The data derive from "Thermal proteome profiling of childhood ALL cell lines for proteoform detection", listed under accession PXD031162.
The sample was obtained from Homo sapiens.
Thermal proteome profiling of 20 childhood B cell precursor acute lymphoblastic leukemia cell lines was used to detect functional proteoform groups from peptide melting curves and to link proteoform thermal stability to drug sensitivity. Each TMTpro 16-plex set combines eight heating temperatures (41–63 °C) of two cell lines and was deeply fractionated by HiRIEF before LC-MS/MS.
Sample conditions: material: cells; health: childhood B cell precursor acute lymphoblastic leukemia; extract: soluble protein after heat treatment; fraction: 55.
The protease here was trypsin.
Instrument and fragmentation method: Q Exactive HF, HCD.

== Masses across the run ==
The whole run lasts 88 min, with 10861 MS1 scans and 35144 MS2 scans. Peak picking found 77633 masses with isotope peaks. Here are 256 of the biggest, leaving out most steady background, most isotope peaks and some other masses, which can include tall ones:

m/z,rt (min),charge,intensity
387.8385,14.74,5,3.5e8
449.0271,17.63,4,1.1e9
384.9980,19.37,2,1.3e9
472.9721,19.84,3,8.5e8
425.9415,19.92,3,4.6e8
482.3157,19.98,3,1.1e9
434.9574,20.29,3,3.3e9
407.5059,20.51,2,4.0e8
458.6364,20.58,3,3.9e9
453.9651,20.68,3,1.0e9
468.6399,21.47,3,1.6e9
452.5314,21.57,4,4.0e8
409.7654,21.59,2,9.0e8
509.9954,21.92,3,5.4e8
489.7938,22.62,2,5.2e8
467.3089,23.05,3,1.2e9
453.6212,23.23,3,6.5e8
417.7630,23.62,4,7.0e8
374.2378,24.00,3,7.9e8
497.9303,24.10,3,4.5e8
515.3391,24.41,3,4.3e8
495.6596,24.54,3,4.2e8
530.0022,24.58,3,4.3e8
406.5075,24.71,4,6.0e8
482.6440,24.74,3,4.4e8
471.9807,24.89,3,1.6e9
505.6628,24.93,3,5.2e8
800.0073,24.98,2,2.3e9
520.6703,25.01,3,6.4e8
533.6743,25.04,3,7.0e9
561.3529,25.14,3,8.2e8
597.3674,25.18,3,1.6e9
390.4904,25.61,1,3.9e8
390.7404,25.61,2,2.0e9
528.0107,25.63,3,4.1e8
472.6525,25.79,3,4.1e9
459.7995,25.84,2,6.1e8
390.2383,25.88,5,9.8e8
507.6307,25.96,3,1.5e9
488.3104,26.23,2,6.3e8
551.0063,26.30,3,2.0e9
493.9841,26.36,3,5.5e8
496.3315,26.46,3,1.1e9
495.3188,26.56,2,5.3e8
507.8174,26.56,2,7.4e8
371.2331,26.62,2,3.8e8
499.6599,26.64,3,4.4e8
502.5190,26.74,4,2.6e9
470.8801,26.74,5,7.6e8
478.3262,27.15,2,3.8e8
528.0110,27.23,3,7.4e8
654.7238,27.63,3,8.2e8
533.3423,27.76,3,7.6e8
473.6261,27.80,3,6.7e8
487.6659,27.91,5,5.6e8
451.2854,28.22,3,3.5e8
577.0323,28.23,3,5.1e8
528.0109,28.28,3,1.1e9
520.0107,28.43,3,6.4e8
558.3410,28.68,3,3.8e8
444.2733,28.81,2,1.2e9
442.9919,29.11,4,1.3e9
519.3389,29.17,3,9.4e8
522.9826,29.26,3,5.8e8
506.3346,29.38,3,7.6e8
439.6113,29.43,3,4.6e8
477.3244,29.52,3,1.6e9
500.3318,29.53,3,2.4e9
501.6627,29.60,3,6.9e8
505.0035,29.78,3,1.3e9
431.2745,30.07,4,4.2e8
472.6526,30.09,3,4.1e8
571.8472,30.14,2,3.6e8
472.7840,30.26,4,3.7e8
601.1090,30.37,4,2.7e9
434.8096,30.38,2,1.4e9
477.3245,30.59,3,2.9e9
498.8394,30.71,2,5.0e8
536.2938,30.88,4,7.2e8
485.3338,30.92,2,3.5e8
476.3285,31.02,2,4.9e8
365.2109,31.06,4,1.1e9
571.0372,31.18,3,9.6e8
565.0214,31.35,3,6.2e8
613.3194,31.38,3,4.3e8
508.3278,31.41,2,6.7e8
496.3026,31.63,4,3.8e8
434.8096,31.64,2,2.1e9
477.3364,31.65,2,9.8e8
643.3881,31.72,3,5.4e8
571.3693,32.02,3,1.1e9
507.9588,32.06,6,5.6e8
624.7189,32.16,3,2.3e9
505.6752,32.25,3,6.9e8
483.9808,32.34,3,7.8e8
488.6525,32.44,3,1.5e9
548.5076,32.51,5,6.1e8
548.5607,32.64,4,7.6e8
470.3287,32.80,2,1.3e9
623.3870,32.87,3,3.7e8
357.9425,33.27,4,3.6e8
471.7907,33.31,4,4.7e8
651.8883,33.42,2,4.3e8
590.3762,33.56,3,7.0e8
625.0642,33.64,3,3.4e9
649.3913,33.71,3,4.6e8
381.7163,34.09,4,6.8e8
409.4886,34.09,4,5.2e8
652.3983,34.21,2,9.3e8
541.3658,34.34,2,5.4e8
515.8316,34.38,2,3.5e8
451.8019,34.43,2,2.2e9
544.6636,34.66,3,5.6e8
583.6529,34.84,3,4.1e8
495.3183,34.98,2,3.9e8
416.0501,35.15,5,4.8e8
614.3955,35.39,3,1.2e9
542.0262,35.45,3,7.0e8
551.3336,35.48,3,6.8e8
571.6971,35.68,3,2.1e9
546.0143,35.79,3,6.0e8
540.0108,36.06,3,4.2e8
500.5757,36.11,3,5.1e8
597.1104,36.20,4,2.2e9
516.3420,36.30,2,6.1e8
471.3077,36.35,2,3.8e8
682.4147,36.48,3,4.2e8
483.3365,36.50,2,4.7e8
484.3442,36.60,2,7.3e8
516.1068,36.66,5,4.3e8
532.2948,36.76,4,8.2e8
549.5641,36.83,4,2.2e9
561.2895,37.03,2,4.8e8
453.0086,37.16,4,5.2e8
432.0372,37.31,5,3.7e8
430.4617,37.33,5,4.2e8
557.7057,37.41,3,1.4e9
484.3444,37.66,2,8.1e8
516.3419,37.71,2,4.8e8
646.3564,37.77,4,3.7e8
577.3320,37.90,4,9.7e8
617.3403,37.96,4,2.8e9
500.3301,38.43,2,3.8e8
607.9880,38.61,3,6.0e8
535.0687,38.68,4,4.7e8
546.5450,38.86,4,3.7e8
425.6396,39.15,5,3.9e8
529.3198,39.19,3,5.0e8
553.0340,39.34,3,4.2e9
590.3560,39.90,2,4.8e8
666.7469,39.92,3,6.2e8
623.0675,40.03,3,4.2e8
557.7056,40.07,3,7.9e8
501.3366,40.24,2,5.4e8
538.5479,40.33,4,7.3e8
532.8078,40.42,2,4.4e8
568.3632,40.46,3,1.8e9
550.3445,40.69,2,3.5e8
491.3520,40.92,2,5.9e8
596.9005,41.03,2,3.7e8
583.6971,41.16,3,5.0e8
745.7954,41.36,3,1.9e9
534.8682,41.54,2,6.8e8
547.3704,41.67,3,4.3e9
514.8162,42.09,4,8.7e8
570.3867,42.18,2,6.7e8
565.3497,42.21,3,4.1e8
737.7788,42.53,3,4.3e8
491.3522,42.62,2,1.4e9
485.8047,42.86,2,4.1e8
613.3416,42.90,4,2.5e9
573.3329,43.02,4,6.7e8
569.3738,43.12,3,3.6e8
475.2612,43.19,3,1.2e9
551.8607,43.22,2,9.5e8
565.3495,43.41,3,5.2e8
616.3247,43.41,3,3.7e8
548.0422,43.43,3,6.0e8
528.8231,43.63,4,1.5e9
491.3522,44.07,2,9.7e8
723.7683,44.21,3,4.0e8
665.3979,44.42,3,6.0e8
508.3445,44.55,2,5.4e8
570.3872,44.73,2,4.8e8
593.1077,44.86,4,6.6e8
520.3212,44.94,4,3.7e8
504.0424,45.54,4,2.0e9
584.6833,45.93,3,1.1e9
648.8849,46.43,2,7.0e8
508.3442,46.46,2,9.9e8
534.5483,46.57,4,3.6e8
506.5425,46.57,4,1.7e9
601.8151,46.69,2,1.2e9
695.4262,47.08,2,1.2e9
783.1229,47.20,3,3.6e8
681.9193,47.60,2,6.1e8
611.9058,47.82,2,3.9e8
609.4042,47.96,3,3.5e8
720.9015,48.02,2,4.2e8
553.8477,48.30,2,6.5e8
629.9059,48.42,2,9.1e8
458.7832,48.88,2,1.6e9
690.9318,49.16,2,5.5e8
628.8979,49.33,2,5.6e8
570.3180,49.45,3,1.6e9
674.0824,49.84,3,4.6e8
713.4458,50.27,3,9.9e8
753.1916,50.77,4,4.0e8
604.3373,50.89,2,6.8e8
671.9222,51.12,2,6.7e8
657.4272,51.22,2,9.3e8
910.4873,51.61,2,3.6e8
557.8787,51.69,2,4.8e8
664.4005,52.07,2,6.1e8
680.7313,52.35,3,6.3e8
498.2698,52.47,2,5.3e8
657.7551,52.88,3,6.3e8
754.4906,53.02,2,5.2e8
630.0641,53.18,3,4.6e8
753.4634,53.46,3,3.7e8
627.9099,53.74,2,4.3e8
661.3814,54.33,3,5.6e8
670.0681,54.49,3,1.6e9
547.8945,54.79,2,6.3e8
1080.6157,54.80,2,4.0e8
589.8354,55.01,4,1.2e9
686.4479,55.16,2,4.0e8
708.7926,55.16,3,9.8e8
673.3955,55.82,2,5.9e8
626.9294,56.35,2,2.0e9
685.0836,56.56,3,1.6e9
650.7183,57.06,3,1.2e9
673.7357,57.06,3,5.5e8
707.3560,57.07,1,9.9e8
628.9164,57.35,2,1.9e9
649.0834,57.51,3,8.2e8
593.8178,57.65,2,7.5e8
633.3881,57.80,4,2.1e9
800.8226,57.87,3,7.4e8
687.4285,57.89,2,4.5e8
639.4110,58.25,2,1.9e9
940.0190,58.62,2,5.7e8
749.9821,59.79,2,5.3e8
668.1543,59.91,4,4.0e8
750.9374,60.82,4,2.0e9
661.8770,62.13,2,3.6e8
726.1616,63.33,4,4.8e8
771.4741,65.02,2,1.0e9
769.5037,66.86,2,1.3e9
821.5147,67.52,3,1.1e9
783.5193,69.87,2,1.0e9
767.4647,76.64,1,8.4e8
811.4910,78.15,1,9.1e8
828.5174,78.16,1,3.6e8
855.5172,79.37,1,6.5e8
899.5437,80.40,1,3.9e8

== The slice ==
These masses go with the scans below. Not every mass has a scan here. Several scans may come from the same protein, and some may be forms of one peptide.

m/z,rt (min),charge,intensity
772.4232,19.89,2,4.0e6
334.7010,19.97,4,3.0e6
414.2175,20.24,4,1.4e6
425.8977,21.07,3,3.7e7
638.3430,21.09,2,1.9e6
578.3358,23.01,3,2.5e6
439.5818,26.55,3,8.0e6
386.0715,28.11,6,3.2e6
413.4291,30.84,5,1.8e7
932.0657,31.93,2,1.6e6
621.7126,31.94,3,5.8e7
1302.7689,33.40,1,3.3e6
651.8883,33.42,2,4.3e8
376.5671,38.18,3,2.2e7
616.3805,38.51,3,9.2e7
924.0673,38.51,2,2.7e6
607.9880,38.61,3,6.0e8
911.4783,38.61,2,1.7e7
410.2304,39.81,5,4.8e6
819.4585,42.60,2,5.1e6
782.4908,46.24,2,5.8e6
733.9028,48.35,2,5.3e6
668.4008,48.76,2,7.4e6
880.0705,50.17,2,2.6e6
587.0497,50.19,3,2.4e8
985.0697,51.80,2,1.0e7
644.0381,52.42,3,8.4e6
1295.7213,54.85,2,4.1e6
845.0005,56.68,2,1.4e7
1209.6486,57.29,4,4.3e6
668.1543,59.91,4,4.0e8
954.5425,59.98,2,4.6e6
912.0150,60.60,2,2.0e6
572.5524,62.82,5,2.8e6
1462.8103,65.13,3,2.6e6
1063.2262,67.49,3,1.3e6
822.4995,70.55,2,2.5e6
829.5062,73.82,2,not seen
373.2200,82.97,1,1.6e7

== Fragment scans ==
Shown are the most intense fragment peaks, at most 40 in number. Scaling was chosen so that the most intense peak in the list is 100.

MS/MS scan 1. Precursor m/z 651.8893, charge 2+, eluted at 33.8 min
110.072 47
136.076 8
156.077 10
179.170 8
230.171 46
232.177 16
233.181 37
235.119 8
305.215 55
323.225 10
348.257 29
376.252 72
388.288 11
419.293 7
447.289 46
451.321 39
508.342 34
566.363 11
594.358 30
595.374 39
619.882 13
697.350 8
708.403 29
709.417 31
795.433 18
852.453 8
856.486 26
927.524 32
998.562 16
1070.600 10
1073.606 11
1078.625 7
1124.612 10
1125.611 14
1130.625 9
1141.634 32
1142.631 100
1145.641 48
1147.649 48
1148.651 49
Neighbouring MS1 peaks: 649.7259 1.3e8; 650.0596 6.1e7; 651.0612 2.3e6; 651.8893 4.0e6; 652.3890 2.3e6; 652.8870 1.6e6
Possible peptides: {"(+304.21)-AAFNSGK(+304.21)": "99%"}
Peak identities: 305.215 cleaved tag, 348.257 a1, 376.252 b1, 419.293 a2, 447.289 b2, 451.321 y1, 508.342 y2, 566.363 a3, 594.358 b3, 595.374 y3, 708.403 b4, 709.417 y4, 795.433 b5, 852.453 b6, 856.486 y5, 927.524 y6

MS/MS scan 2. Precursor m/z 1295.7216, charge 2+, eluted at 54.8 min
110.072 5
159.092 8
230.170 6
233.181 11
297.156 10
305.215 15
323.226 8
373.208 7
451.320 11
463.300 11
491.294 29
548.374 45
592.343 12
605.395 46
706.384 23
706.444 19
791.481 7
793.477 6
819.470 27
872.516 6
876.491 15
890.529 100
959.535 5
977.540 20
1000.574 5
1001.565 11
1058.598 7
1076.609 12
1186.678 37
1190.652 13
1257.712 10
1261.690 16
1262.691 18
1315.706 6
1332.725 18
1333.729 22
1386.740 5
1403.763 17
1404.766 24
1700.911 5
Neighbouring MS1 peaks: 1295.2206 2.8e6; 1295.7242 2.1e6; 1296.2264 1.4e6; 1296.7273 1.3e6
Possible peptides: {"(+304.21)-WTNLGTVNAAAPAQPSTGPK(+304.21) selected as M+1": "99%"}
Peak identities: 159.092 imm W, 297.156 internal-PAQ, 305.215 cleaved tag, 451.320 y1, 463.300 a1, 491.294 b1, 548.374 y2, 592.343 b2, 605.395 y3, 706.384 b3, 706.444 y4, 791.481 a4, 793.477 y5, 819.470 b4, 872.516 y6-H2O, 876.491 b5, 890.529 y6, 959.535 b6-H2O, 977.540 b6, 1000.574 y7-H2O, 1001.565 y7-NH3, 1058.598 b7-H2O, 1076.609 b7, 1186.678 y9, 1190.652 b8, 1257.712 y10, 1261.690 b9, 1262.691 b9 isotope, 1315.706 b10-NH3, 1332.725 b10, 1333.729 b10 isotope, 1386.740 b11-NH3, 1403.763 b11, 1404.766 b11 isotope

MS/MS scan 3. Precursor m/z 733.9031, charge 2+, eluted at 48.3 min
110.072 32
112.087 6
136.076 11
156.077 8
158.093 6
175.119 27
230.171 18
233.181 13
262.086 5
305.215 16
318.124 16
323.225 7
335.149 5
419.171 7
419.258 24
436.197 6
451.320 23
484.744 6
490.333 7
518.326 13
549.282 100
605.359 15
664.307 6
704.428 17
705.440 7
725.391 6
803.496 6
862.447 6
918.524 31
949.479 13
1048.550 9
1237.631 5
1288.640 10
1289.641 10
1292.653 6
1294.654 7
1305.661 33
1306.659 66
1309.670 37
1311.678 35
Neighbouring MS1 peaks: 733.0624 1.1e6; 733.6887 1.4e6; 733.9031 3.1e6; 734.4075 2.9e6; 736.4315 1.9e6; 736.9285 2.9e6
Possible peptides: {"(+304.21)-NVSVVDLTC(+57.02)R": "99%"}
Peak identities: 112.087 imm R-NH3, 158.093 y1-NH3, 175.119 y1, 262.086 internal-TC(+57.02), 305.215 cleaved tag, 318.124 y2-NH3, 335.149 y2, 419.171 y3-NH3, 419.258 b1, 436.197 y3, 490.333 a2, 518.326 b2, 549.282 y4, 605.359 b3, 664.307 y5, 704.428 b4, 725.391 parent-NH3 2+, 803.496 b5, 862.447 y7, 918.524 b6, 949.479 y8, 1048.550 y9

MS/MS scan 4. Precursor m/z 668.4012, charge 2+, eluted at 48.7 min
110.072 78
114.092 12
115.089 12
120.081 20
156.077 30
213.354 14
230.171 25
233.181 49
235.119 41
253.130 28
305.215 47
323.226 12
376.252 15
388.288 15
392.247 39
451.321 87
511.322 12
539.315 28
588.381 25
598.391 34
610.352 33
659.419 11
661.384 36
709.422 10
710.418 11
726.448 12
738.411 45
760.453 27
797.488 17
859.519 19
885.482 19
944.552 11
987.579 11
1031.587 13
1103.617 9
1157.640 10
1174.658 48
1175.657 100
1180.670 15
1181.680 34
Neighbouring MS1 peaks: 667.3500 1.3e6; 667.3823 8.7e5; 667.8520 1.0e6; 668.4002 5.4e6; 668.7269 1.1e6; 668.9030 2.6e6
Possible peptides: {"(+304.21)-SFAAGFK(+304.21)": "45%", "(+304.21)-FSAAGFK(+304.21)": "30%"}
These differ by one swap of neighbours.
Peak identities for the first candidate: 120.081 imm F, 305.215 cleaved tag, 392.247 b1, 451.321 y1, 511.322 a2, 539.315 b2, 598.391 y2, 610.352 b3, 709.422 y4-NH3, 710.418 a5, 726.448 y4, 738.411 b5, 797.488 y5, 885.482 b6, 944.552 y6

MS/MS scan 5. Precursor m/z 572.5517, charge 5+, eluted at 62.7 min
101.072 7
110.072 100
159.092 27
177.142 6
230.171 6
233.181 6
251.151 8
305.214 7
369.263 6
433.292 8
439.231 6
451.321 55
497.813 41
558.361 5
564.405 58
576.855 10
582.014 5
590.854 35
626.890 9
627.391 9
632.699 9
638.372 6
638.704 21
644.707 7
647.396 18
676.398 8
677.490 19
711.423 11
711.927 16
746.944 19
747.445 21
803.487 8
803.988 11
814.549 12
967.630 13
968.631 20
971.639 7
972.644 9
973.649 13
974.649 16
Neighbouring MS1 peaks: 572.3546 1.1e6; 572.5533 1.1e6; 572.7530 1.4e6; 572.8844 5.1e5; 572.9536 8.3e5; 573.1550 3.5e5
Possible peptides: {"(+304.21)-K(+304.21)QEWIQAIHSTIHLLK(+304.21) selected as M+1": "99%"}
Peak identities: 101.072 imm Q, 110.072 imm H, 159.092 imm W, 251.151 internal-IH, 305.214 cleaved tag, 369.263 b1 2+, 433.292 b2 2+, 439.231 internal-IHST, 451.321 y1, 497.813 b3 2+, 558.361 y7 2+, 564.405 y2, 590.854 b4 2+, 626.890 y8 2+, 627.391 y8 2+ isotope, 647.396 b5 2+, 677.490 y3, 711.423 b6 2+, 711.927 b6 2+ isotope, 746.944 b7 2+, 747.445 b7 2+ isotope, 803.487 b8 2+, 803.988 b8 2+ isotope, 814.549 y4

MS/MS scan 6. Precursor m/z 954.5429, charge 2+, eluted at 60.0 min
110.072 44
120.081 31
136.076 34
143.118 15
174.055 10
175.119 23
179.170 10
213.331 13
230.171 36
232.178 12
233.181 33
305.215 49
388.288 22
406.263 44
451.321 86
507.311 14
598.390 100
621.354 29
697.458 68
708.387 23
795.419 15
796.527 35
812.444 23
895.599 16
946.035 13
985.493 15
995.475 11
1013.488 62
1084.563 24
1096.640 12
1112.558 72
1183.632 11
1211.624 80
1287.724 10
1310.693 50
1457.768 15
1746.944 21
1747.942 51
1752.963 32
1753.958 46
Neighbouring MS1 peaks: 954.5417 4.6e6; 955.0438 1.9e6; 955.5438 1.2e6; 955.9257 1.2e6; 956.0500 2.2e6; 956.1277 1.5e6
Possible peptides: {"(+304.21)-TTNSSW(+31.99)VVVFK(+304.21)": "90%"}
Peak identities: 120.081 imm F, 305.215 cleaved tag, 406.263 b1, 451.321 y1, 507.311 b2, 598.390 y2, 621.354 b3, 697.458 y3, 708.387 b4, 795.419 b5, 796.527 y4, 895.599 y5, 946.035 parent-NH3 2+, 985.493 a6, 995.475 b6-H2O, 1013.488 b6, 1084.563 a7, 1096.640 y6-NH3, 1112.558 b7, 1183.632 a8, 1211.624 b8, 1287.724 y8, 1310.693 b9, 1457.768 b10

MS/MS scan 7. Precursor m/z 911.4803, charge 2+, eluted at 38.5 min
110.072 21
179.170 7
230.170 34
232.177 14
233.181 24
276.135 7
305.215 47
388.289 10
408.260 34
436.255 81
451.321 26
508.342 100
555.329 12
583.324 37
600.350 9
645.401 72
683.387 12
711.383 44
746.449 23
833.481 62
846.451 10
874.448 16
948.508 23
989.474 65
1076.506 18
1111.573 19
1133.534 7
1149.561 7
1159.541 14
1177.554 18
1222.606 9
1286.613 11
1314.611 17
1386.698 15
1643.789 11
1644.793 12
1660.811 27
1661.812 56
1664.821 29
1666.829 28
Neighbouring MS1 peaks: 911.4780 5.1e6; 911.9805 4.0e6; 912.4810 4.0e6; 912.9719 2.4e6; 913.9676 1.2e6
Possible peptides: {"(+304.21)-MFQYDSTHGK(+304.21)": "99%"}
Peak identities: 110.072 imm H, 276.135 internal-FQ, 305.215 cleaved tag, 408.260 a1, 436.255 b1, 451.321 y1, 508.342 y2, 555.329 a2, 583.324 b2, 645.401 y3, 683.387 a3, 711.383 b3, 746.449 y4, 833.481 y5, 846.451 a4, 874.448 b4, 948.508 y6, 989.474 b5, 1076.506 b6, 1111.573 y7, 1149.561 a7, 1159.541 b7-H2O, 1177.554 b7, 1222.606 y8-NH3, 1286.613 a8, 1314.611 b8, 1386.698 y9

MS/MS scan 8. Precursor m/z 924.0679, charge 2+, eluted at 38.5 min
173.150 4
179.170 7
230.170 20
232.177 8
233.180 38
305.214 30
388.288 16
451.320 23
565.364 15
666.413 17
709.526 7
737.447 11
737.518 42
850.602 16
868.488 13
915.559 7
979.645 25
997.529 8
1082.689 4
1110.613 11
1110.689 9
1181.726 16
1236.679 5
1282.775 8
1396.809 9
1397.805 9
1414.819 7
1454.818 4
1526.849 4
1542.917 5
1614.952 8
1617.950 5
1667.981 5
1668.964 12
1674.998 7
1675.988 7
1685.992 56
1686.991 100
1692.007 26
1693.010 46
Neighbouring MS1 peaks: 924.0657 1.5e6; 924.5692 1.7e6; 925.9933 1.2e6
Possible peptides: {"(+304.21)-K(+304.21)LEMATNK(+304.21)": "99%"}
Peak identities: 305.214 cleaved tag, 451.320 y1, 565.364 y2, 666.413 y3, 709.526 a1, 737.447 y4, 737.518 b1, 850.602 b2, 868.488 y5, 915.559 parent-NH3 2+, 979.645 b3, 997.529 y6, 1082.689 a4, 1110.613 y7, 1110.689 b4, 1181.726 b5, 1282.775 b6, 1396.809 b7, 1397.805 b7 isotope

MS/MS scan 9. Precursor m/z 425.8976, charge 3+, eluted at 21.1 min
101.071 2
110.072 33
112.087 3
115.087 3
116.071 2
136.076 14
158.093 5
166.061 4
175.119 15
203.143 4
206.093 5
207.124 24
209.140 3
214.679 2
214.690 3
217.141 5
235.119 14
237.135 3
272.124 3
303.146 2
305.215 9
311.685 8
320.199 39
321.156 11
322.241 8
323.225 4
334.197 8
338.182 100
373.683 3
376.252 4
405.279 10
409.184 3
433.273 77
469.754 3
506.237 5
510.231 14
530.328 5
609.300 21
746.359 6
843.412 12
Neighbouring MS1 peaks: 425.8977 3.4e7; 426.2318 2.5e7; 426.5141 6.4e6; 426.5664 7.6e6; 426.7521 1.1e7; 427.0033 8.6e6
Possible peptides: {"(+304.21)-QPHVGDYR": "99%"}
Peak identities: 101.071 imm Q, 110.072 imm H, 112.087 imm R-NH3, 136.076 imm Y, 158.093 y1-NH3, 175.119 y1, 207.124 internal-PH-CO, 209.140 internal-HV-CO, 235.119 internal-PH, 237.135 internal-HV, 272.124 internal-VGD, 305.215 cleaved tag, 321.156 y2-NH3, 334.197 b3 2+, 338.182 y2, 373.683 y6 2+, 405.279 a1, 409.184 internal-HVGD, 433.273 b1, 469.754 b6 2+, 506.237 internal-PHVGD, 510.231 y4, 530.328 b2, 609.300 y5, 746.359 y6, 843.412 y7

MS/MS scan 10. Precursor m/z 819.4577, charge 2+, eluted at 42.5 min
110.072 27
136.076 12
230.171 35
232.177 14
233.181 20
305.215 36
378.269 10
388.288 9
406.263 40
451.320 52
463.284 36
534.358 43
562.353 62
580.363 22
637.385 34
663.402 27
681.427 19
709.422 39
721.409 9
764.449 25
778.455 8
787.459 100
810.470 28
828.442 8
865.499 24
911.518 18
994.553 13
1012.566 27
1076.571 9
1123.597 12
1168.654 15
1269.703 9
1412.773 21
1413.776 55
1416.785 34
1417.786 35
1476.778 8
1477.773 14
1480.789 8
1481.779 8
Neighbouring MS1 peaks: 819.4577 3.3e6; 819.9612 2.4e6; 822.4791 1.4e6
Possible peptides: {"(+304.21)-TGVFTTM(+15.99)EK(+304.21)": "99%"}
Peak identities: 305.215 cleaved tag, 378.269 a1, 406.263 b1, 451.320 y1, 463.284 b2, 534.358 a3, 562.353 b3, 580.363 y2, 663.402 y3-CH4SO, 681.427 a4, 709.422 b4, 764.449 y4-CH4SO, 787.459 parent-CH4SO 2+, 810.470 b5, 828.442 y4, 865.499 y5-CH4SO, 911.518 b6, 994.553 b7-CH4SO, 1012.566 y6-CH4SO, 1076.571 y6, 1123.597 b8-CH4SO, 1168.654 y8-CH4SO

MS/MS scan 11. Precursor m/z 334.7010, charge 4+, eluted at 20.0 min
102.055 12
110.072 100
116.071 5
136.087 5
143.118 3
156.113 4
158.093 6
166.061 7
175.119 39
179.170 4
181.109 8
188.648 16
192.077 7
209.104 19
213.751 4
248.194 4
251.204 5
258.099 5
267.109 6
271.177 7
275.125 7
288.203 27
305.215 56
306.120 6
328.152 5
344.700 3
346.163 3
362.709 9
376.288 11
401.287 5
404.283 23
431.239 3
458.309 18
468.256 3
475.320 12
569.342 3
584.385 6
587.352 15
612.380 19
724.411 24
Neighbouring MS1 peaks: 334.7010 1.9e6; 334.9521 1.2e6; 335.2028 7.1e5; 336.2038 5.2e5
Possible peptides: {"(+304.21)-VAHHEGLIR": "99%"}
Peak identities: 102.055 imm E, 110.072 imm H, 158.093 y1-NH3, 175.119 y1, 181.109 internal-AH-CO, 209.104 internal-AH, 267.109 internal-HE, 271.177 y2-NH3, 275.125 internal-HH, 288.203 y2, 305.215 cleaved tag, 346.163 internal-AHH, 362.709 y6 2+, 376.288 a1, 401.287 y3, 404.283 b1, 431.239 y7 2+, 458.309 y4, 468.256 b6 2+, 475.320 b2, 569.342 y5-H2O, 584.385 a3, 587.352 y5, 612.380 b3, 724.411 y6

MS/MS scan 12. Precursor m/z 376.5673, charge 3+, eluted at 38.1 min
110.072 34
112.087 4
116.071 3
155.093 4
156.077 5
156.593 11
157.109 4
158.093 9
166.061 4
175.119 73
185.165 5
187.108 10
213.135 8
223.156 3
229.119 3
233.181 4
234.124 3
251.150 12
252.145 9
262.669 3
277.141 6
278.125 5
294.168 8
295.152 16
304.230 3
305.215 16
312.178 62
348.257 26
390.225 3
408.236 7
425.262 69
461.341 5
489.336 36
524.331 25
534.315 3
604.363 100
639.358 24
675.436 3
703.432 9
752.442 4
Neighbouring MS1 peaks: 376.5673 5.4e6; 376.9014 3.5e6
Possible peptides: {"(+304.21)-IADVIHR": "70%"}
Peak identities: 110.072 imm H, 112.087 imm R-NH3, 156.593 y2 2+, 157.109 y1-H2O, 158.093 y1-NH3, 175.119 y1, 213.135 y3 2+, 223.156 internal-IH-CO, 251.150 internal-IH, 262.669 y4 2+, 294.168 y2-H2O, 295.152 y2-NH3, 305.215 cleaved tag, 312.178 y2, 408.236 y3-NH3, 425.262 y3, 461.341 a2, 489.336 b2, 524.331 y4, 604.363 b3, 639.358 y5, 675.436 a4, 703.432 b4

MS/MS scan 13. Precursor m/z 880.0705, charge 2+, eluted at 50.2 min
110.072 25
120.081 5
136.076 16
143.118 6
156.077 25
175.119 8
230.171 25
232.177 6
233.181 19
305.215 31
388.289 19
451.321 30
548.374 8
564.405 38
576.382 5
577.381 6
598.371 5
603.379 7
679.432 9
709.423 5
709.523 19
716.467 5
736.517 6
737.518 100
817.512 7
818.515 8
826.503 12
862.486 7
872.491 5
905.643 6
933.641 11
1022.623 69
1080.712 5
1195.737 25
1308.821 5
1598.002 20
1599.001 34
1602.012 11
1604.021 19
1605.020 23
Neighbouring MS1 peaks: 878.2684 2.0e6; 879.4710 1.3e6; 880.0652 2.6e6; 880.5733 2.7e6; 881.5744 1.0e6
Possible peptides: {"(+304.21)-K(+304.21)PVFDLK(+304.21)": "99%"}
Peak identities: 120.081 imm F, 305.215 cleaved tag, 451.321 y1, 564.405 y2, 598.371 b5 2+, 679.432 y3, 709.523 a1, 737.518 b1, 826.503 y4, 905.643 a3, 933.641 b3, 1022.623 y6, 1080.712 b4, 1195.737 b5, 1308.821 b6

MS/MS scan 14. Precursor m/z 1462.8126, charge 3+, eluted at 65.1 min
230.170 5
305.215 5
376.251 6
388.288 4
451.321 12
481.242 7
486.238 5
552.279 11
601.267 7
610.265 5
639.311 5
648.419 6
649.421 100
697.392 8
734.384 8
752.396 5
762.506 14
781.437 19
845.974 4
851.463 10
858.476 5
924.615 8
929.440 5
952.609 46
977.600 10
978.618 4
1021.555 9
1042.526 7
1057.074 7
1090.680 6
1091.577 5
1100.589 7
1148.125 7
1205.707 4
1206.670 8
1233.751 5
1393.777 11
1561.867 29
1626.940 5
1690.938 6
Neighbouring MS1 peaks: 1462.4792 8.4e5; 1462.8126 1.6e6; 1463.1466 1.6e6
Possible peptides: {"(+304.21)-AGSK(+304.21)PPSC(+57.02)PAPGPTGAASIVPSVPGM(+15.99)ALDLSQIPTK(+304.21) selected as M+1": "90%"}
Peak identities: 305.215 cleaved tag, 376.251 b1, 451.321 y1, 481.242 internal-PGPTGA, 486.238 internal-PGM(+15.99)AL, 601.267 internal-PGM(+15.99)ALD, 610.265 internal-PPSC(+57.02)PA, 649.421 y3, 697.392 b8 2+, 762.506 y4, 781.437 b10 2+, 845.974 y13 2+, 858.476 b12 2+, 924.615 a4, 952.609 b4, 977.600 y6, 1021.555 b16 2+, 1057.074 b17 2+, 1090.680 y7, 1091.577 b18-H2O 2+, 1100.589 b18 2+, 1148.125 b19-H2O 2+, 1205.707 y8, 1206.670 b20 2+, 1233.751 b7, 1393.777 b8, 1561.867 b10, 1626.940 y13-CH4SO, 1690.938 y13

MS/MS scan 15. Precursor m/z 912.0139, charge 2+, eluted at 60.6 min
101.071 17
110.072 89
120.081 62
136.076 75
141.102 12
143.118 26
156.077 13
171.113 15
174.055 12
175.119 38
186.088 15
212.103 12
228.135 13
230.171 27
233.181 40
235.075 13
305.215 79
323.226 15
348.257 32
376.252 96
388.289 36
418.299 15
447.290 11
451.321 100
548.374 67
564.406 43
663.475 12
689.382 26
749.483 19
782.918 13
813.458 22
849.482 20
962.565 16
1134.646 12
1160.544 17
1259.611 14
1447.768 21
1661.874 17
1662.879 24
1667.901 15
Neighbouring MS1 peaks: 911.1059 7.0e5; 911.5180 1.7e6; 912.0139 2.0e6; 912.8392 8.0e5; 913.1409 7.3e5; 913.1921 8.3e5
Possible peptides: {"(+304.21)-APTDYC(+57.02)FVLK(+304.21) selected as M+1": "99%"}
Peak identities: 120.081 imm F, 136.076 imm Y, 305.215 cleaved tag, 348.257 a1, 376.252 b1, 451.321 y1, 564.406 y2, 663.475 y3, 689.382 b4

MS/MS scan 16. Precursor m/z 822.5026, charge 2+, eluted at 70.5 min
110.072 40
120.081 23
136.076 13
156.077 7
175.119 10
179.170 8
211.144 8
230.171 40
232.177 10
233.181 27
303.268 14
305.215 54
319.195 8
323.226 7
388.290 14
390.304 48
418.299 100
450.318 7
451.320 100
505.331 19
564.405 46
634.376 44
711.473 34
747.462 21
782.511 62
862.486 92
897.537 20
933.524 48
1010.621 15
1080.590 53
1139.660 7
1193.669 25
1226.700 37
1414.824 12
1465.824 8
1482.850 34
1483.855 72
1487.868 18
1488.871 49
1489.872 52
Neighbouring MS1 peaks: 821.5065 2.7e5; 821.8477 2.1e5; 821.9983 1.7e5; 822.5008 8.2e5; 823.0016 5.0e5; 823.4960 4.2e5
Possible peptides: {"(+304.21)-ISELDAFLK(+304.21)": "99%"}
Peak identities: 120.081 imm F, 305.215 cleaved tag, 390.304 a1, 418.299 b1, 451.320 y1, 505.331 b2, 564.405 y2, 634.376 b3, 711.473 y3, 747.462 b4, 782.511 y4, 862.486 b5, 897.537 y5, 933.524 b6, 1010.621 y6, 1080.590 b7, 1139.660 y7, 1193.669 b8, 1226.700 y8

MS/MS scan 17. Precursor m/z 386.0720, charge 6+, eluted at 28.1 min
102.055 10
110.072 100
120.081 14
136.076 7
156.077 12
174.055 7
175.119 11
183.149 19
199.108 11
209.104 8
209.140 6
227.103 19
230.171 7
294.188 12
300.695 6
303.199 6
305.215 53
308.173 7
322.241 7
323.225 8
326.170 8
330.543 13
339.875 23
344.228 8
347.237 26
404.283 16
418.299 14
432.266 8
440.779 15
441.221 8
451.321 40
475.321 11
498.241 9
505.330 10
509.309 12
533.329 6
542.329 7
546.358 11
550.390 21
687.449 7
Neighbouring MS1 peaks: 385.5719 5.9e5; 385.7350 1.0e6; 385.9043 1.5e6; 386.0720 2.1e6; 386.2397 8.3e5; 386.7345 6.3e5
Possible peptides: unidentified

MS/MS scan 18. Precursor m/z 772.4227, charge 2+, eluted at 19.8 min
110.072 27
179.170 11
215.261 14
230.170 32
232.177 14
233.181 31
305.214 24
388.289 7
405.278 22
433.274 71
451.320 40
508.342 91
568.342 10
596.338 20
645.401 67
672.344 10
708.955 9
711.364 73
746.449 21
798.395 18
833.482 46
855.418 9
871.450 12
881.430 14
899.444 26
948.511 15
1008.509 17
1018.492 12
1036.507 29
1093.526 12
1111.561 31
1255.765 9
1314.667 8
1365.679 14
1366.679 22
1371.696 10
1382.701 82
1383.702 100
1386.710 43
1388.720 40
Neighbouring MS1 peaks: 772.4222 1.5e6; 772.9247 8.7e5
Relative to scan 7, the neutral mass is about 278.12 Da lighter. The peaks in common include scan 7's y1, y2, y3, y4, y5 and y6. Moved by the same mass: that scan's b3 to 433.274 (b1 here), b4 to 596.338 (b2 here), b5 to 711.364 (b3 here), b6 to 798.395 (b4 here), b7 to 899.444 (b5 here).
Possible peptides: {"(+304.21)-QYDSTHGK(+304.21)": "99%"}
Peak identities: 110.072 imm H, 305.214 cleaved tag, 405.278 a1, 433.274 b1, 451.320 y1, 508.342 y2, 568.342 a2, 596.338 b2, 645.401 y3, 711.364 b3, 746.449 y4, 798.395 b4, 833.482 y5, 871.450 a5, 881.430 b5-H2O, 899.444 b5, 948.511 y6, 1008.509 a6, 1018.492 b6-H2O, 1036.507 b6, 1093.526 b7

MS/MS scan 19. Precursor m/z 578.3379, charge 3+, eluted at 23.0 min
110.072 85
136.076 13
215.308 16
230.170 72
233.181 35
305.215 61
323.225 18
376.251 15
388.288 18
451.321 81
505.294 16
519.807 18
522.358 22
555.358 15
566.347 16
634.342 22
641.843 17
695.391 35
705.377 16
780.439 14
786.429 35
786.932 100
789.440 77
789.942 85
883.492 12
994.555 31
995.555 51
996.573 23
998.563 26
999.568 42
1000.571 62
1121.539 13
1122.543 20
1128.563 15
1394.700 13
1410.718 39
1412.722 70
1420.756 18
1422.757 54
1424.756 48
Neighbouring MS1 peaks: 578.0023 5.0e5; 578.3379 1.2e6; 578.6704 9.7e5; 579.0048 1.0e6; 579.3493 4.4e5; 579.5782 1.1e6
Possible peptides: {"(+304.21)-K(+304.21)GEDEDK(+304.21)": "90%"}
Peak identities: 305.215 cleaved tag, 451.321 y1, 519.807 b4 2+, 566.347 y2, 641.843 b6 2+, 695.391 y3

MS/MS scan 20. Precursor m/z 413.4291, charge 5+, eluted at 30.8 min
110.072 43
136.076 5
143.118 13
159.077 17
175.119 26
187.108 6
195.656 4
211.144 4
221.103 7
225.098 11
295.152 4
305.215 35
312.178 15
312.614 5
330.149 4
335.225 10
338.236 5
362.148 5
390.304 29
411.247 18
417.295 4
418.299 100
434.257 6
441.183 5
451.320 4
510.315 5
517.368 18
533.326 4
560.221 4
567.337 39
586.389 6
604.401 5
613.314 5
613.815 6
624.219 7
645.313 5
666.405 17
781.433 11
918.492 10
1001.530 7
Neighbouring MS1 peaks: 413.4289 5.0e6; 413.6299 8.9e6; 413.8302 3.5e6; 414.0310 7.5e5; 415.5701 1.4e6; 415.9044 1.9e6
Possible peptides: {"(+304.21)-LVSAVSHM(+15.99)HDVGVVHR": "99%"}
Peak identities: 110.072 imm H, 159.077 internal-SA, 175.119 y1, 187.108 internal-VS, 225.098 internal-SH, 295.152 y2-NH3, 305.215 cleaved tag, 312.178 y2, 390.304 a1, 411.247 y3, 418.299 b1, 510.315 y4, 517.368 b2, 567.337 y5, 586.389 b3-H2O, 604.401 b3, 613.314 y11-CH4SO 2+, 613.815 y11-CH4SO 2+ isotope, 645.313 y11 2+, 666.405 y6, 781.433 y7, 918.492 y8, 1001.530 y9-CH4SO

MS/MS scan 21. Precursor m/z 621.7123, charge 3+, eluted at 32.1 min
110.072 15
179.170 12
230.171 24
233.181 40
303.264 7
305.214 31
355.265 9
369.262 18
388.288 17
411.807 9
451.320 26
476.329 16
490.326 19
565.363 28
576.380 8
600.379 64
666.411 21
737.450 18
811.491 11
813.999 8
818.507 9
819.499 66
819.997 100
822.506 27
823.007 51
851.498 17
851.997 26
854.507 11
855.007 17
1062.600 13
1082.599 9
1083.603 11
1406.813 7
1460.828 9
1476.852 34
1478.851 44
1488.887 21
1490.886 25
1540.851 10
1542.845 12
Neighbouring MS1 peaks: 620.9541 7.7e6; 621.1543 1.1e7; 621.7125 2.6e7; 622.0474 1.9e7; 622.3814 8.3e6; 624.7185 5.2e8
Compared with scan 8, the neutral mass is about 15.99 Da heavier. Recurring here: that scan's y1, y2, y3 and y4.
Possible peptides: {"(+304.21)-K(+304.21)LEM(+15.99)ATNK(+304.21)": "90%"}
Peak identities: 305.214 cleaved tag, 369.262 b1 2+, 451.320 y1, 490.326 b3 2+, 565.363 y2, 600.379 parent-CH4SO 3+, 666.411 y3, 737.450 y4

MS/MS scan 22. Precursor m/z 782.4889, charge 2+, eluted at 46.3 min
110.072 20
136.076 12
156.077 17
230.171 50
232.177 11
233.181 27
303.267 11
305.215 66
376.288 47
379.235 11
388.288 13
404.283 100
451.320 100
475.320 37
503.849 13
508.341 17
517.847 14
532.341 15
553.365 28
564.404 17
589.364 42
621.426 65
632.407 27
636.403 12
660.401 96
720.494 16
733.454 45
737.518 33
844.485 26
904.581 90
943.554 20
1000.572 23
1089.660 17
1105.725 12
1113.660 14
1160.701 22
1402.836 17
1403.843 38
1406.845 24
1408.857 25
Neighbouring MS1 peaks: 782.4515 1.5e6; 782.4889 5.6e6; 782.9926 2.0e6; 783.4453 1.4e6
Possible peptides: {"(+304.21)-VAGGAPSVGIK(+304.21)": "99%"}
Peak identities: 305.215 cleaved tag, 376.288 a1, 404.283 b1, 451.320 y1, 475.320 b2, 532.341 b3, 564.404 y2, 589.364 b4, 621.426 y3, 632.407 a5, 660.401 b5, 720.494 y4, 844.485 b7, 904.581 y6, 943.554 b8, 1000.572 b9, 1089.660 y9, 1113.660 b10, 1160.701 y10

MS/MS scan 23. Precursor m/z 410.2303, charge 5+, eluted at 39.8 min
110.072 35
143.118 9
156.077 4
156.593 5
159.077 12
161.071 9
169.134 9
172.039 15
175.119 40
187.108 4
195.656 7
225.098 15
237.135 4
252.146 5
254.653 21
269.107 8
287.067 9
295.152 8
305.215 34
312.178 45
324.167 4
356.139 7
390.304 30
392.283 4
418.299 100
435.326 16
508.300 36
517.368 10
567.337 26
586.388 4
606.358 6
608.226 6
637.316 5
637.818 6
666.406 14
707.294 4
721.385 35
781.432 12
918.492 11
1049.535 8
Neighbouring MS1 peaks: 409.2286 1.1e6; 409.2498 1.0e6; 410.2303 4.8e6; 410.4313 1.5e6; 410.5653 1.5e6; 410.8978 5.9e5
Against scan 20, the neutral mass is about 15.99 Da lighter. Recurring here: that scan's b1, b2, y1, y2, y5, y6, y7 and y8. Shifted by that mass, divided by the ion's charge: scan 20's y11 2+ to 637.316.
Possible peptides: {"(+304.21)-LVSAVSHMHDVGVVHR": "99%"}
Peak identities: 110.072 imm H, 156.593 y2 2+, 159.077 internal-SA, 175.119 y1, 187.108 internal-VS, 225.098 internal-SH, 237.135 internal-VH, 269.107 internal-HM, 295.152 y2-NH3, 305.215 cleaved tag, 312.178 y2, 324.167 internal-VSH, 356.139 internal-SHM, 390.304 a1, 418.299 b1, 517.368 b2, 567.337 y5, 586.388 b3-H2O, 637.316 y11 2+, 637.818 y11 2+ isotope, 666.406 y6, 781.432 y7, 918.492 y8, 1049.535 y9

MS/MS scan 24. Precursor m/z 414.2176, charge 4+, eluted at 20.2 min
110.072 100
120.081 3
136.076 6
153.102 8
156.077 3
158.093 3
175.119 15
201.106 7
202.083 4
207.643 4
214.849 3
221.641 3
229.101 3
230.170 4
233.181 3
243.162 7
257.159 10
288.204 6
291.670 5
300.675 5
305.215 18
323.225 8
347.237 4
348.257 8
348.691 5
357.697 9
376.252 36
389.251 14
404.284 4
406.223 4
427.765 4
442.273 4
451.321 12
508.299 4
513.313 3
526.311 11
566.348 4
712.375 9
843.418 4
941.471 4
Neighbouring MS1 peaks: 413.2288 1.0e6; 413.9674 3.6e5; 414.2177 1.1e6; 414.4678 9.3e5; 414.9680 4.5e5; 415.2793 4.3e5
Possible peptides: {"(+304.21)-AHSNPMADHTLR": "99%"}
Peak identities: 110.072 imm H, 158.093 y1-NH3, 175.119 y1, 201.106 internal-PM-CO, 202.083 internal-SN, 229.101 internal-PM, 257.159 b2 2+, 288.204 y2, 291.670 b3-H2O 2+, 300.675 b3 2+, 305.215 cleaved tag, 348.257 a1, 348.691 b4-H2O 2+, 357.697 b4 2+, 376.252 b1, 389.251 y3, 406.223 b5 2+, 508.299 y4-H2O, 513.313 b2, 526.311 y4, 712.375 y6, 843.418 y7

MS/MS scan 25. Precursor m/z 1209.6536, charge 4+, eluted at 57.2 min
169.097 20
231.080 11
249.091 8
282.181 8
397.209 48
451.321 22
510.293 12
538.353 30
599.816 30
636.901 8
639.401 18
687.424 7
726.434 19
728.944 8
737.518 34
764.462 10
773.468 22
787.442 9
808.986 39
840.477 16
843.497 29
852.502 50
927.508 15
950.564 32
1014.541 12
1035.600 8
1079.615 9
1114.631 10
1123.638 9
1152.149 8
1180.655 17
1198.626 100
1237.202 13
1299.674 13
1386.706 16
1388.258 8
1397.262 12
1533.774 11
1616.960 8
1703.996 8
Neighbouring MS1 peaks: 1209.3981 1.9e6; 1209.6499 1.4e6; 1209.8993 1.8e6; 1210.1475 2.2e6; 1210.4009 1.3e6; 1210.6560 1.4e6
Possible peptides: {"(+304.21)-K(+304.21)PHTSLTTAASPVSTSAGGIM(+15.99)TAPAIDIFSTPSSSNSTSK(+304.21) selected as M+1": "98%"}
Peak identities: 169.097 internal-AP, 231.080 internal-M(+15.99)T-H2O, 249.091 internal-M(+15.99)T, 282.181 internal-PAI, 397.209 internal-PAID, 451.321 y1, 510.293 internal-PAIDI, 538.353 y2, 599.816 y9 2+, 636.901 b6 2+, 639.401 y3, 687.424 b7 2+, 726.434 y4, 728.944 b8-H2O 2+, 737.518 b1, 764.462 b9-H2O 2+, 773.468 b9 2+, 787.442 b19 3+, 808.986 b10 2+, 840.477 y5, 843.497 b11-H2O 2+, 852.502 b11 2+, 927.508 y6, 950.564 b13 2+, 1014.541 y7, 1035.600 b15-H2O 2+, 1079.615 b16-NH3 2+, 1114.631 b17-H2O 2+, 1123.638 b17 2+, 1152.149 b18 2+, 1180.655 b19 2+, 1198.626 y9, 1237.202 b20 2+, 1299.674 y10, 1386.706 y11, 1388.258 b23-NH3 2+, 1533.774 y12, 1616.960 b10, 1703.996 b11

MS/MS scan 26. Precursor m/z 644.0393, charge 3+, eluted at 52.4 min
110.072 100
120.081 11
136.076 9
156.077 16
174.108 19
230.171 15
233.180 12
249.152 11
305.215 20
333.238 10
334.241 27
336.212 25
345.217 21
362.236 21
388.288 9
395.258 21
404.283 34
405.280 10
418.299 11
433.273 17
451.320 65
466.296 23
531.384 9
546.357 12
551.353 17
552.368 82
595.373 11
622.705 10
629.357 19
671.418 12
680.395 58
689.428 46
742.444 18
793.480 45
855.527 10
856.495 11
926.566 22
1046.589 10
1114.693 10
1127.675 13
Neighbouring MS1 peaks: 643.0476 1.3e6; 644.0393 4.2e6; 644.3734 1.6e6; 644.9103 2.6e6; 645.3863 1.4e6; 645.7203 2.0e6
Possible peptides: {"(+304.21)-VFELM(+15.99)TSLHTK(+304.21)": "99%"}
Peak identities: 110.072 imm H, 120.081 imm F, 305.215 cleaved tag, 336.212 y3-H2O 2+, 345.217 y3 2+, 404.283 b1, 451.320 y1, 551.353 b2, 552.368 y2, 622.705 parent-CH4SO 3+, 671.418 y3-H2O, 680.395 b3, 689.428 y3, 793.480 b4

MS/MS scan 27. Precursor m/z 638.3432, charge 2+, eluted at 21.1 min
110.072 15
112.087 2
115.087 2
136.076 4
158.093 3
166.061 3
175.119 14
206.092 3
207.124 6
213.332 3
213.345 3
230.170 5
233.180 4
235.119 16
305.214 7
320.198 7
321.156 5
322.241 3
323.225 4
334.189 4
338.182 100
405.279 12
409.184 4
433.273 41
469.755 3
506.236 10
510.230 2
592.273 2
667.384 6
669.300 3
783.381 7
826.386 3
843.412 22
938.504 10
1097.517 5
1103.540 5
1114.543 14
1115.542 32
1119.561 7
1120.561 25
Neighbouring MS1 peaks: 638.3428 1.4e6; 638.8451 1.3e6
Same neutral mass as scan 9, at another charge and at about the same time. The peaks in common include scan 9's b1, b6 2+, y1, y2, y4 and y7.
Possible peptides: {"(+304.21)-QPHVGDYR": "99%"}
Peak identities: 110.072 imm H, 112.087 imm R-NH3, 136.076 imm Y, 158.093 y1-NH3, 175.119 y1, 207.124 internal-PH-CO, 235.119 internal-PH, 305.214 cleaved tag, 321.156 y2-NH3, 334.189 internal-PHV, 338.182 y2, 405.279 a1, 409.184 internal-HVGD, 433.273 b1, 469.755 b6 2+, 506.236 internal-PHVGD, 510.230 y4, 592.273 y5-NH3, 667.384 b3, 669.300 internal-PHVGDY, 826.386 y7-NH3, 843.412 y7, 938.504 b6

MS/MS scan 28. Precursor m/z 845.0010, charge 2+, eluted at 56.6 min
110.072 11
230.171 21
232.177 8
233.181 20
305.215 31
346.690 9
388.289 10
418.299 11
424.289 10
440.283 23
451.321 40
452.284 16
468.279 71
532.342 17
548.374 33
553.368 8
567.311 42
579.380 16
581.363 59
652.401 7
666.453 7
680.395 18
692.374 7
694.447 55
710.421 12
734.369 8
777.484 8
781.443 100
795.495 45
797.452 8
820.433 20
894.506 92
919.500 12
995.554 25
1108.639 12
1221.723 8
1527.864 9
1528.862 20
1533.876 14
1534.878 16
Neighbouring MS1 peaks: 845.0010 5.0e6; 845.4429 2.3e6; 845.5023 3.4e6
Possible peptides: {"(+304.21)-YLLTPSMQK(+304.21)": "99%"}
Peak identities: 305.215 cleaved tag, 440.283 a1, 451.321 y1, 468.279 b1, 553.368 a2, 579.380 y2, 581.363 b2, 666.453 a3, 694.447 b3, 710.421 y3, 777.484 b4-H2O, 795.495 b4, 797.452 y4, 894.506 y5, 995.554 y6, 1108.639 y7, 1221.723 y8

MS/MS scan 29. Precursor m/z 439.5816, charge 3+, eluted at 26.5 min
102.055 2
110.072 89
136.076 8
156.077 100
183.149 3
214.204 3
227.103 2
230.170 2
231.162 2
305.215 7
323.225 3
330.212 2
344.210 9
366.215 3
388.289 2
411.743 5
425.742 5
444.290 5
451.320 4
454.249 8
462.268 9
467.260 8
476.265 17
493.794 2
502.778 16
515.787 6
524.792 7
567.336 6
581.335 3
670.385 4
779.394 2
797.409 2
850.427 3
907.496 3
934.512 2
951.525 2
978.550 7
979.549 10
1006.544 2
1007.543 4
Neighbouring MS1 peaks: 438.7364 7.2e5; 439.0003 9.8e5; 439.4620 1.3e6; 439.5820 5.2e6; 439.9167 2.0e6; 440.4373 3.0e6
Possible peptides: none found

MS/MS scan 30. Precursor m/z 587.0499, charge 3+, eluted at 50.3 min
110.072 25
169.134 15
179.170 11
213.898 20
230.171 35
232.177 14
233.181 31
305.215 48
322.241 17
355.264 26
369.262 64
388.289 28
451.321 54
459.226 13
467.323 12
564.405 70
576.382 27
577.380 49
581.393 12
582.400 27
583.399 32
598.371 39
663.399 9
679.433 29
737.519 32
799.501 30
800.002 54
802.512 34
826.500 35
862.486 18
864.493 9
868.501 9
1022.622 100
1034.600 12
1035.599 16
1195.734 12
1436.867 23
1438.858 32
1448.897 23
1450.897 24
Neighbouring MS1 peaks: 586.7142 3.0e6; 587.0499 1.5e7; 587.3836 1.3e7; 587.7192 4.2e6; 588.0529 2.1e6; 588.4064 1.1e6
Same neutral mass as scan 13, at another charge and at about the same time. Shared peaks include that scan's b1, b5, b5 2+, y1, y2, y3, y4 and y6.
Possible peptides: {"(+304.21)-K(+304.21)PVFDLK(+304.21)": "99%"}
Peak identities: 305.215 cleaved tag, 369.262 b1 2+, 451.321 y1, 459.226 internal-PVFD, 467.323 b3 2+, 564.405 y2, 598.371 b5 2+, 679.433 y3, 737.519 b1, 826.500 y4, 1022.622 y6, 1195.734 b5

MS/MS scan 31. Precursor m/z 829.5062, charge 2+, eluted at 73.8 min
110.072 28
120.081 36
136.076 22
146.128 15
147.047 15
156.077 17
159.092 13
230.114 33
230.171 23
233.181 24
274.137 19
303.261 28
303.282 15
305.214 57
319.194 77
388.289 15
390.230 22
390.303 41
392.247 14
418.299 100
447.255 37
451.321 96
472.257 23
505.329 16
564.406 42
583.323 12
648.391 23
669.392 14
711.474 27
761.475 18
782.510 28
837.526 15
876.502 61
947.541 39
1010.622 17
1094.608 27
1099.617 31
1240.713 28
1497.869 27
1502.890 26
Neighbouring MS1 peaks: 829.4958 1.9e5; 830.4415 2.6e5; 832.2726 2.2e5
Against scan 16, this peptide measures about 14.01 Da heavier. Shared peaks include that scan's b1, b2, y1, y2, y3, y4 and y6. Moved by the same mass: scan 16's b3 to 648.391, b4 to 761.475, b5 to 876.502, b6 to 947.541, b7 to 1094.608.
Possible peptides: {"(+304.21)-ISE(+14.02)LDAFLK(+304.21)": "90%"}
Peak identities: 120.081 imm F, 305.214 cleaved tag, 390.303 a1, 418.299 b1, 451.321 y1, 505.329 b2, 564.406 y2, 648.391 b3, 711.474 y3, 761.475 b4, 782.510 y4, 876.502 b5, 947.541 b6, 1010.622 y6, 1094.608 b7, 1240.713 y8

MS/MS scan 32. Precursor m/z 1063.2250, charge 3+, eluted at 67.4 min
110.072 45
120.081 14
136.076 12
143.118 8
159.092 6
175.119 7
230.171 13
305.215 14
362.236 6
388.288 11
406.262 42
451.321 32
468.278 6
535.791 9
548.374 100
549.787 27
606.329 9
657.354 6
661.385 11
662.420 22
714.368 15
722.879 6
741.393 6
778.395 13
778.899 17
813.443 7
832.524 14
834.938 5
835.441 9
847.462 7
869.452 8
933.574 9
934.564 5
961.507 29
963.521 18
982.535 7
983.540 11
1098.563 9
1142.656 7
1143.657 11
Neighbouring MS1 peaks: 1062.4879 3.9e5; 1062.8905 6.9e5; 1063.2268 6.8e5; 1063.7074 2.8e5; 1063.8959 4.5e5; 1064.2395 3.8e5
Possible peptides: {"(+304.21)-TPGTWNHITDQIGM(+15.99)FSFTGLNPK(+304.21) selected as M+1": "99%"}
Peak identities: 110.072 imm H, 120.081 imm F, 159.092 imm W, 305.215 cleaved tag, 406.262 b1, 451.321 y1, 548.374 y2, 549.787 b7 2+, 606.329 b8 2+, 661.385 b4, 662.420 y3, 714.368 b10 2+, 722.879 y10-NH3 2+, 778.395 b11 2+, 778.899 b11 2+ isotope, 832.524 y5, 834.938 b12 2+, 835.441 b12 2+ isotope, 847.462 b5, 933.574 y6, 961.507 b6, 1098.563 b7

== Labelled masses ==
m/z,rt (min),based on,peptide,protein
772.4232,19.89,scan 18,(+304.21)-QYDSTHGK(+304.21),GAPDH
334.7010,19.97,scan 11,(+304.21)-VAHHEGLIR,SWAP70
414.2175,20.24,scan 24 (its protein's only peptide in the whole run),(+304.21)-AHSNPMADHTLR,METTL1 (rests on one peptide)
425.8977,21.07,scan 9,(+304.21)-QPHVGDYR,PSME1
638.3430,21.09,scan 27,(+304.21)-QPHVGDYR,PSME1
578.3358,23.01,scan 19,(+304.21)-K(+304.21)GEDEDK(+304.21),PSME1
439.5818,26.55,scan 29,unassigned,-
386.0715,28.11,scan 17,unassigned,-
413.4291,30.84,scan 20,(+304.21)-LVSAVSHM(+15.99)HDVGVVHR,RPS6KA5
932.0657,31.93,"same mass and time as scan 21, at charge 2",(+304.21)-K(+304.21)LEM(+15.99)ATNK(+304.21),SWAP70
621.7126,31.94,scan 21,(+304.21)-K(+304.21)LEM(+15.99)ATNK(+304.21),SWAP70
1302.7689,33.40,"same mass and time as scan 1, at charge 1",(+304.21)-AAFNSGK(+304.21),GAPDH
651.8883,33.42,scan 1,(+304.21)-AAFNSGK(+304.21),GAPDH
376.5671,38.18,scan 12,(+304.21)-IADVIHR (uncertain),-
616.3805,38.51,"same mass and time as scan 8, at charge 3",(+304.21)-K(+304.21)LEMATNK(+304.21),SWAP70
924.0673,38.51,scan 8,(+304.21)-K(+304.21)LEMATNK(+304.21),SWAP70
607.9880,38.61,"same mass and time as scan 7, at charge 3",(+304.21)-MFQYDSTHGK(+304.21),GAPDH
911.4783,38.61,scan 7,(+304.21)-MFQYDSTHGK(+304.21),GAPDH
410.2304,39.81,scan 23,(+304.21)-LVSAVSHMHDVGVVHR,RPS6KA5
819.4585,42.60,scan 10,(+304.21)-TGVFTTM(+15.99)EK(+304.21),GAPDH
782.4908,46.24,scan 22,(+304.21)-VAGGAPSVGIK(+304.21),PSMA2
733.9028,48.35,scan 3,(+304.21)-NVSVVDLTC(+57.02)R,GAPDH
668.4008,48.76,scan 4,(+304.21)-SFAAGFK(+304.21) (only a guess),-
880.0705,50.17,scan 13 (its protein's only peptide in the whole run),(+304.21)-K(+304.21)PVFDLK(+304.21),NUSAP1 (rests on one peptide)
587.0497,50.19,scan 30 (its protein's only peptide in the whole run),(+304.21)-K(+304.21)PVFDLK(+304.21),NUSAP1 (rests on one peptide)
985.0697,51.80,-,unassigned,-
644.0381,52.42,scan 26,(+304.21)-VFELM(+15.99)TSLHTK(+304.21),PSME1
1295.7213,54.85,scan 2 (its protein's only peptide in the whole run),(+304.21)-WTNLGTVNAAAPAQPSTGPK(+304.21) selected as M+1,APBB1IP (rests on one peptide)
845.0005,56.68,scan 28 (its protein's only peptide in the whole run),(+304.21)-YLLTPSMQK(+304.21),PSMG2 (rests on one peptide)
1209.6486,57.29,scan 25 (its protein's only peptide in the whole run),(+304.21)-K(+304.21)PHTSLTTAASPVSTSAGGIM(+15.99)TAPAIDIFSTPSSSNSTSK(+304.21) selected as M+1,PICALM (rests on one peptide)
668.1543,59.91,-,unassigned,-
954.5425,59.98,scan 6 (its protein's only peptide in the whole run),(+304.21)-TTNSSW(+31.99)VVVFK(+304.21),PICALM (rests on one peptide)
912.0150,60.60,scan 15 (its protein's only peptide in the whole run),(+304.21)-APTDYC(+57.02)FVLK(+304.21) selected as M+1,APBB1IP (rests on one peptide)
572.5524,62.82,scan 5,(+304.21)-K(+304.21)QEWIQAIHSTIHLLK(+304.21) selected as M+1,SWAP70
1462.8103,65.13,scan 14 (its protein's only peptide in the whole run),(+304.21)-AGSK(+304.21)PPSC(+57.02)PAPGPTGAASIVPSVPGM(+15.99)ALDLSQIPTK(+304.21) selected as M+1,OAS3 (rests on one peptide)
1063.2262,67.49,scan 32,(+304.21)-TPGTWNHITDQIGM(+15.99)FSFTGLNPK(+304.21) selected as M+1,GOT1
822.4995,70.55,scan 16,(+304.21)-ISELDAFLK(+304.21),PSME1
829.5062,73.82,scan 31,(+304.21)-ISE(+14.02)LDAFLK(+304.21),PSME1
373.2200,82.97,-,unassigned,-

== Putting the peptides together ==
- Scans 1, 3, 7, 10 and 18: 5 peptides of Glyceraldehyde-3-phosphate dehydrogenase (GAPDH, P04406). These scans cover residues 21-27, 46-55, 99-107 and 239-248 of its 335 residues.
- Scans 2 and 15: 2 peptides of Amyloid beta A4 precursor protein-binding family B member 1-interacting protein (APBB1IP, Q7Z5R6). These scans cover residues 376-385 and 440-459 of its 666 residues.
- Scans 5, 8, 11 and 21: 3 peptides of Switch-associated protein 70 (SWAP70, Q9UH65). These scans cover residues 294-309, 523-530 and 538-546 of its 585 residues.
- Scans 6 and 25: 2 peptides of Phosphatidylinositol-binding clathrin assembly protein (PICALM, Q13492). These scans cover residues 67-77 and 349-388 of its 652 residues.
- Scans 9, 16, 19, 26, 27 and 31: 4 peptides of Proteasome activator complex subunit 1 (PSME1, Q06323). These scans cover residues 37-45, 91-97, 156-166 and 191-198 of its 249 residues.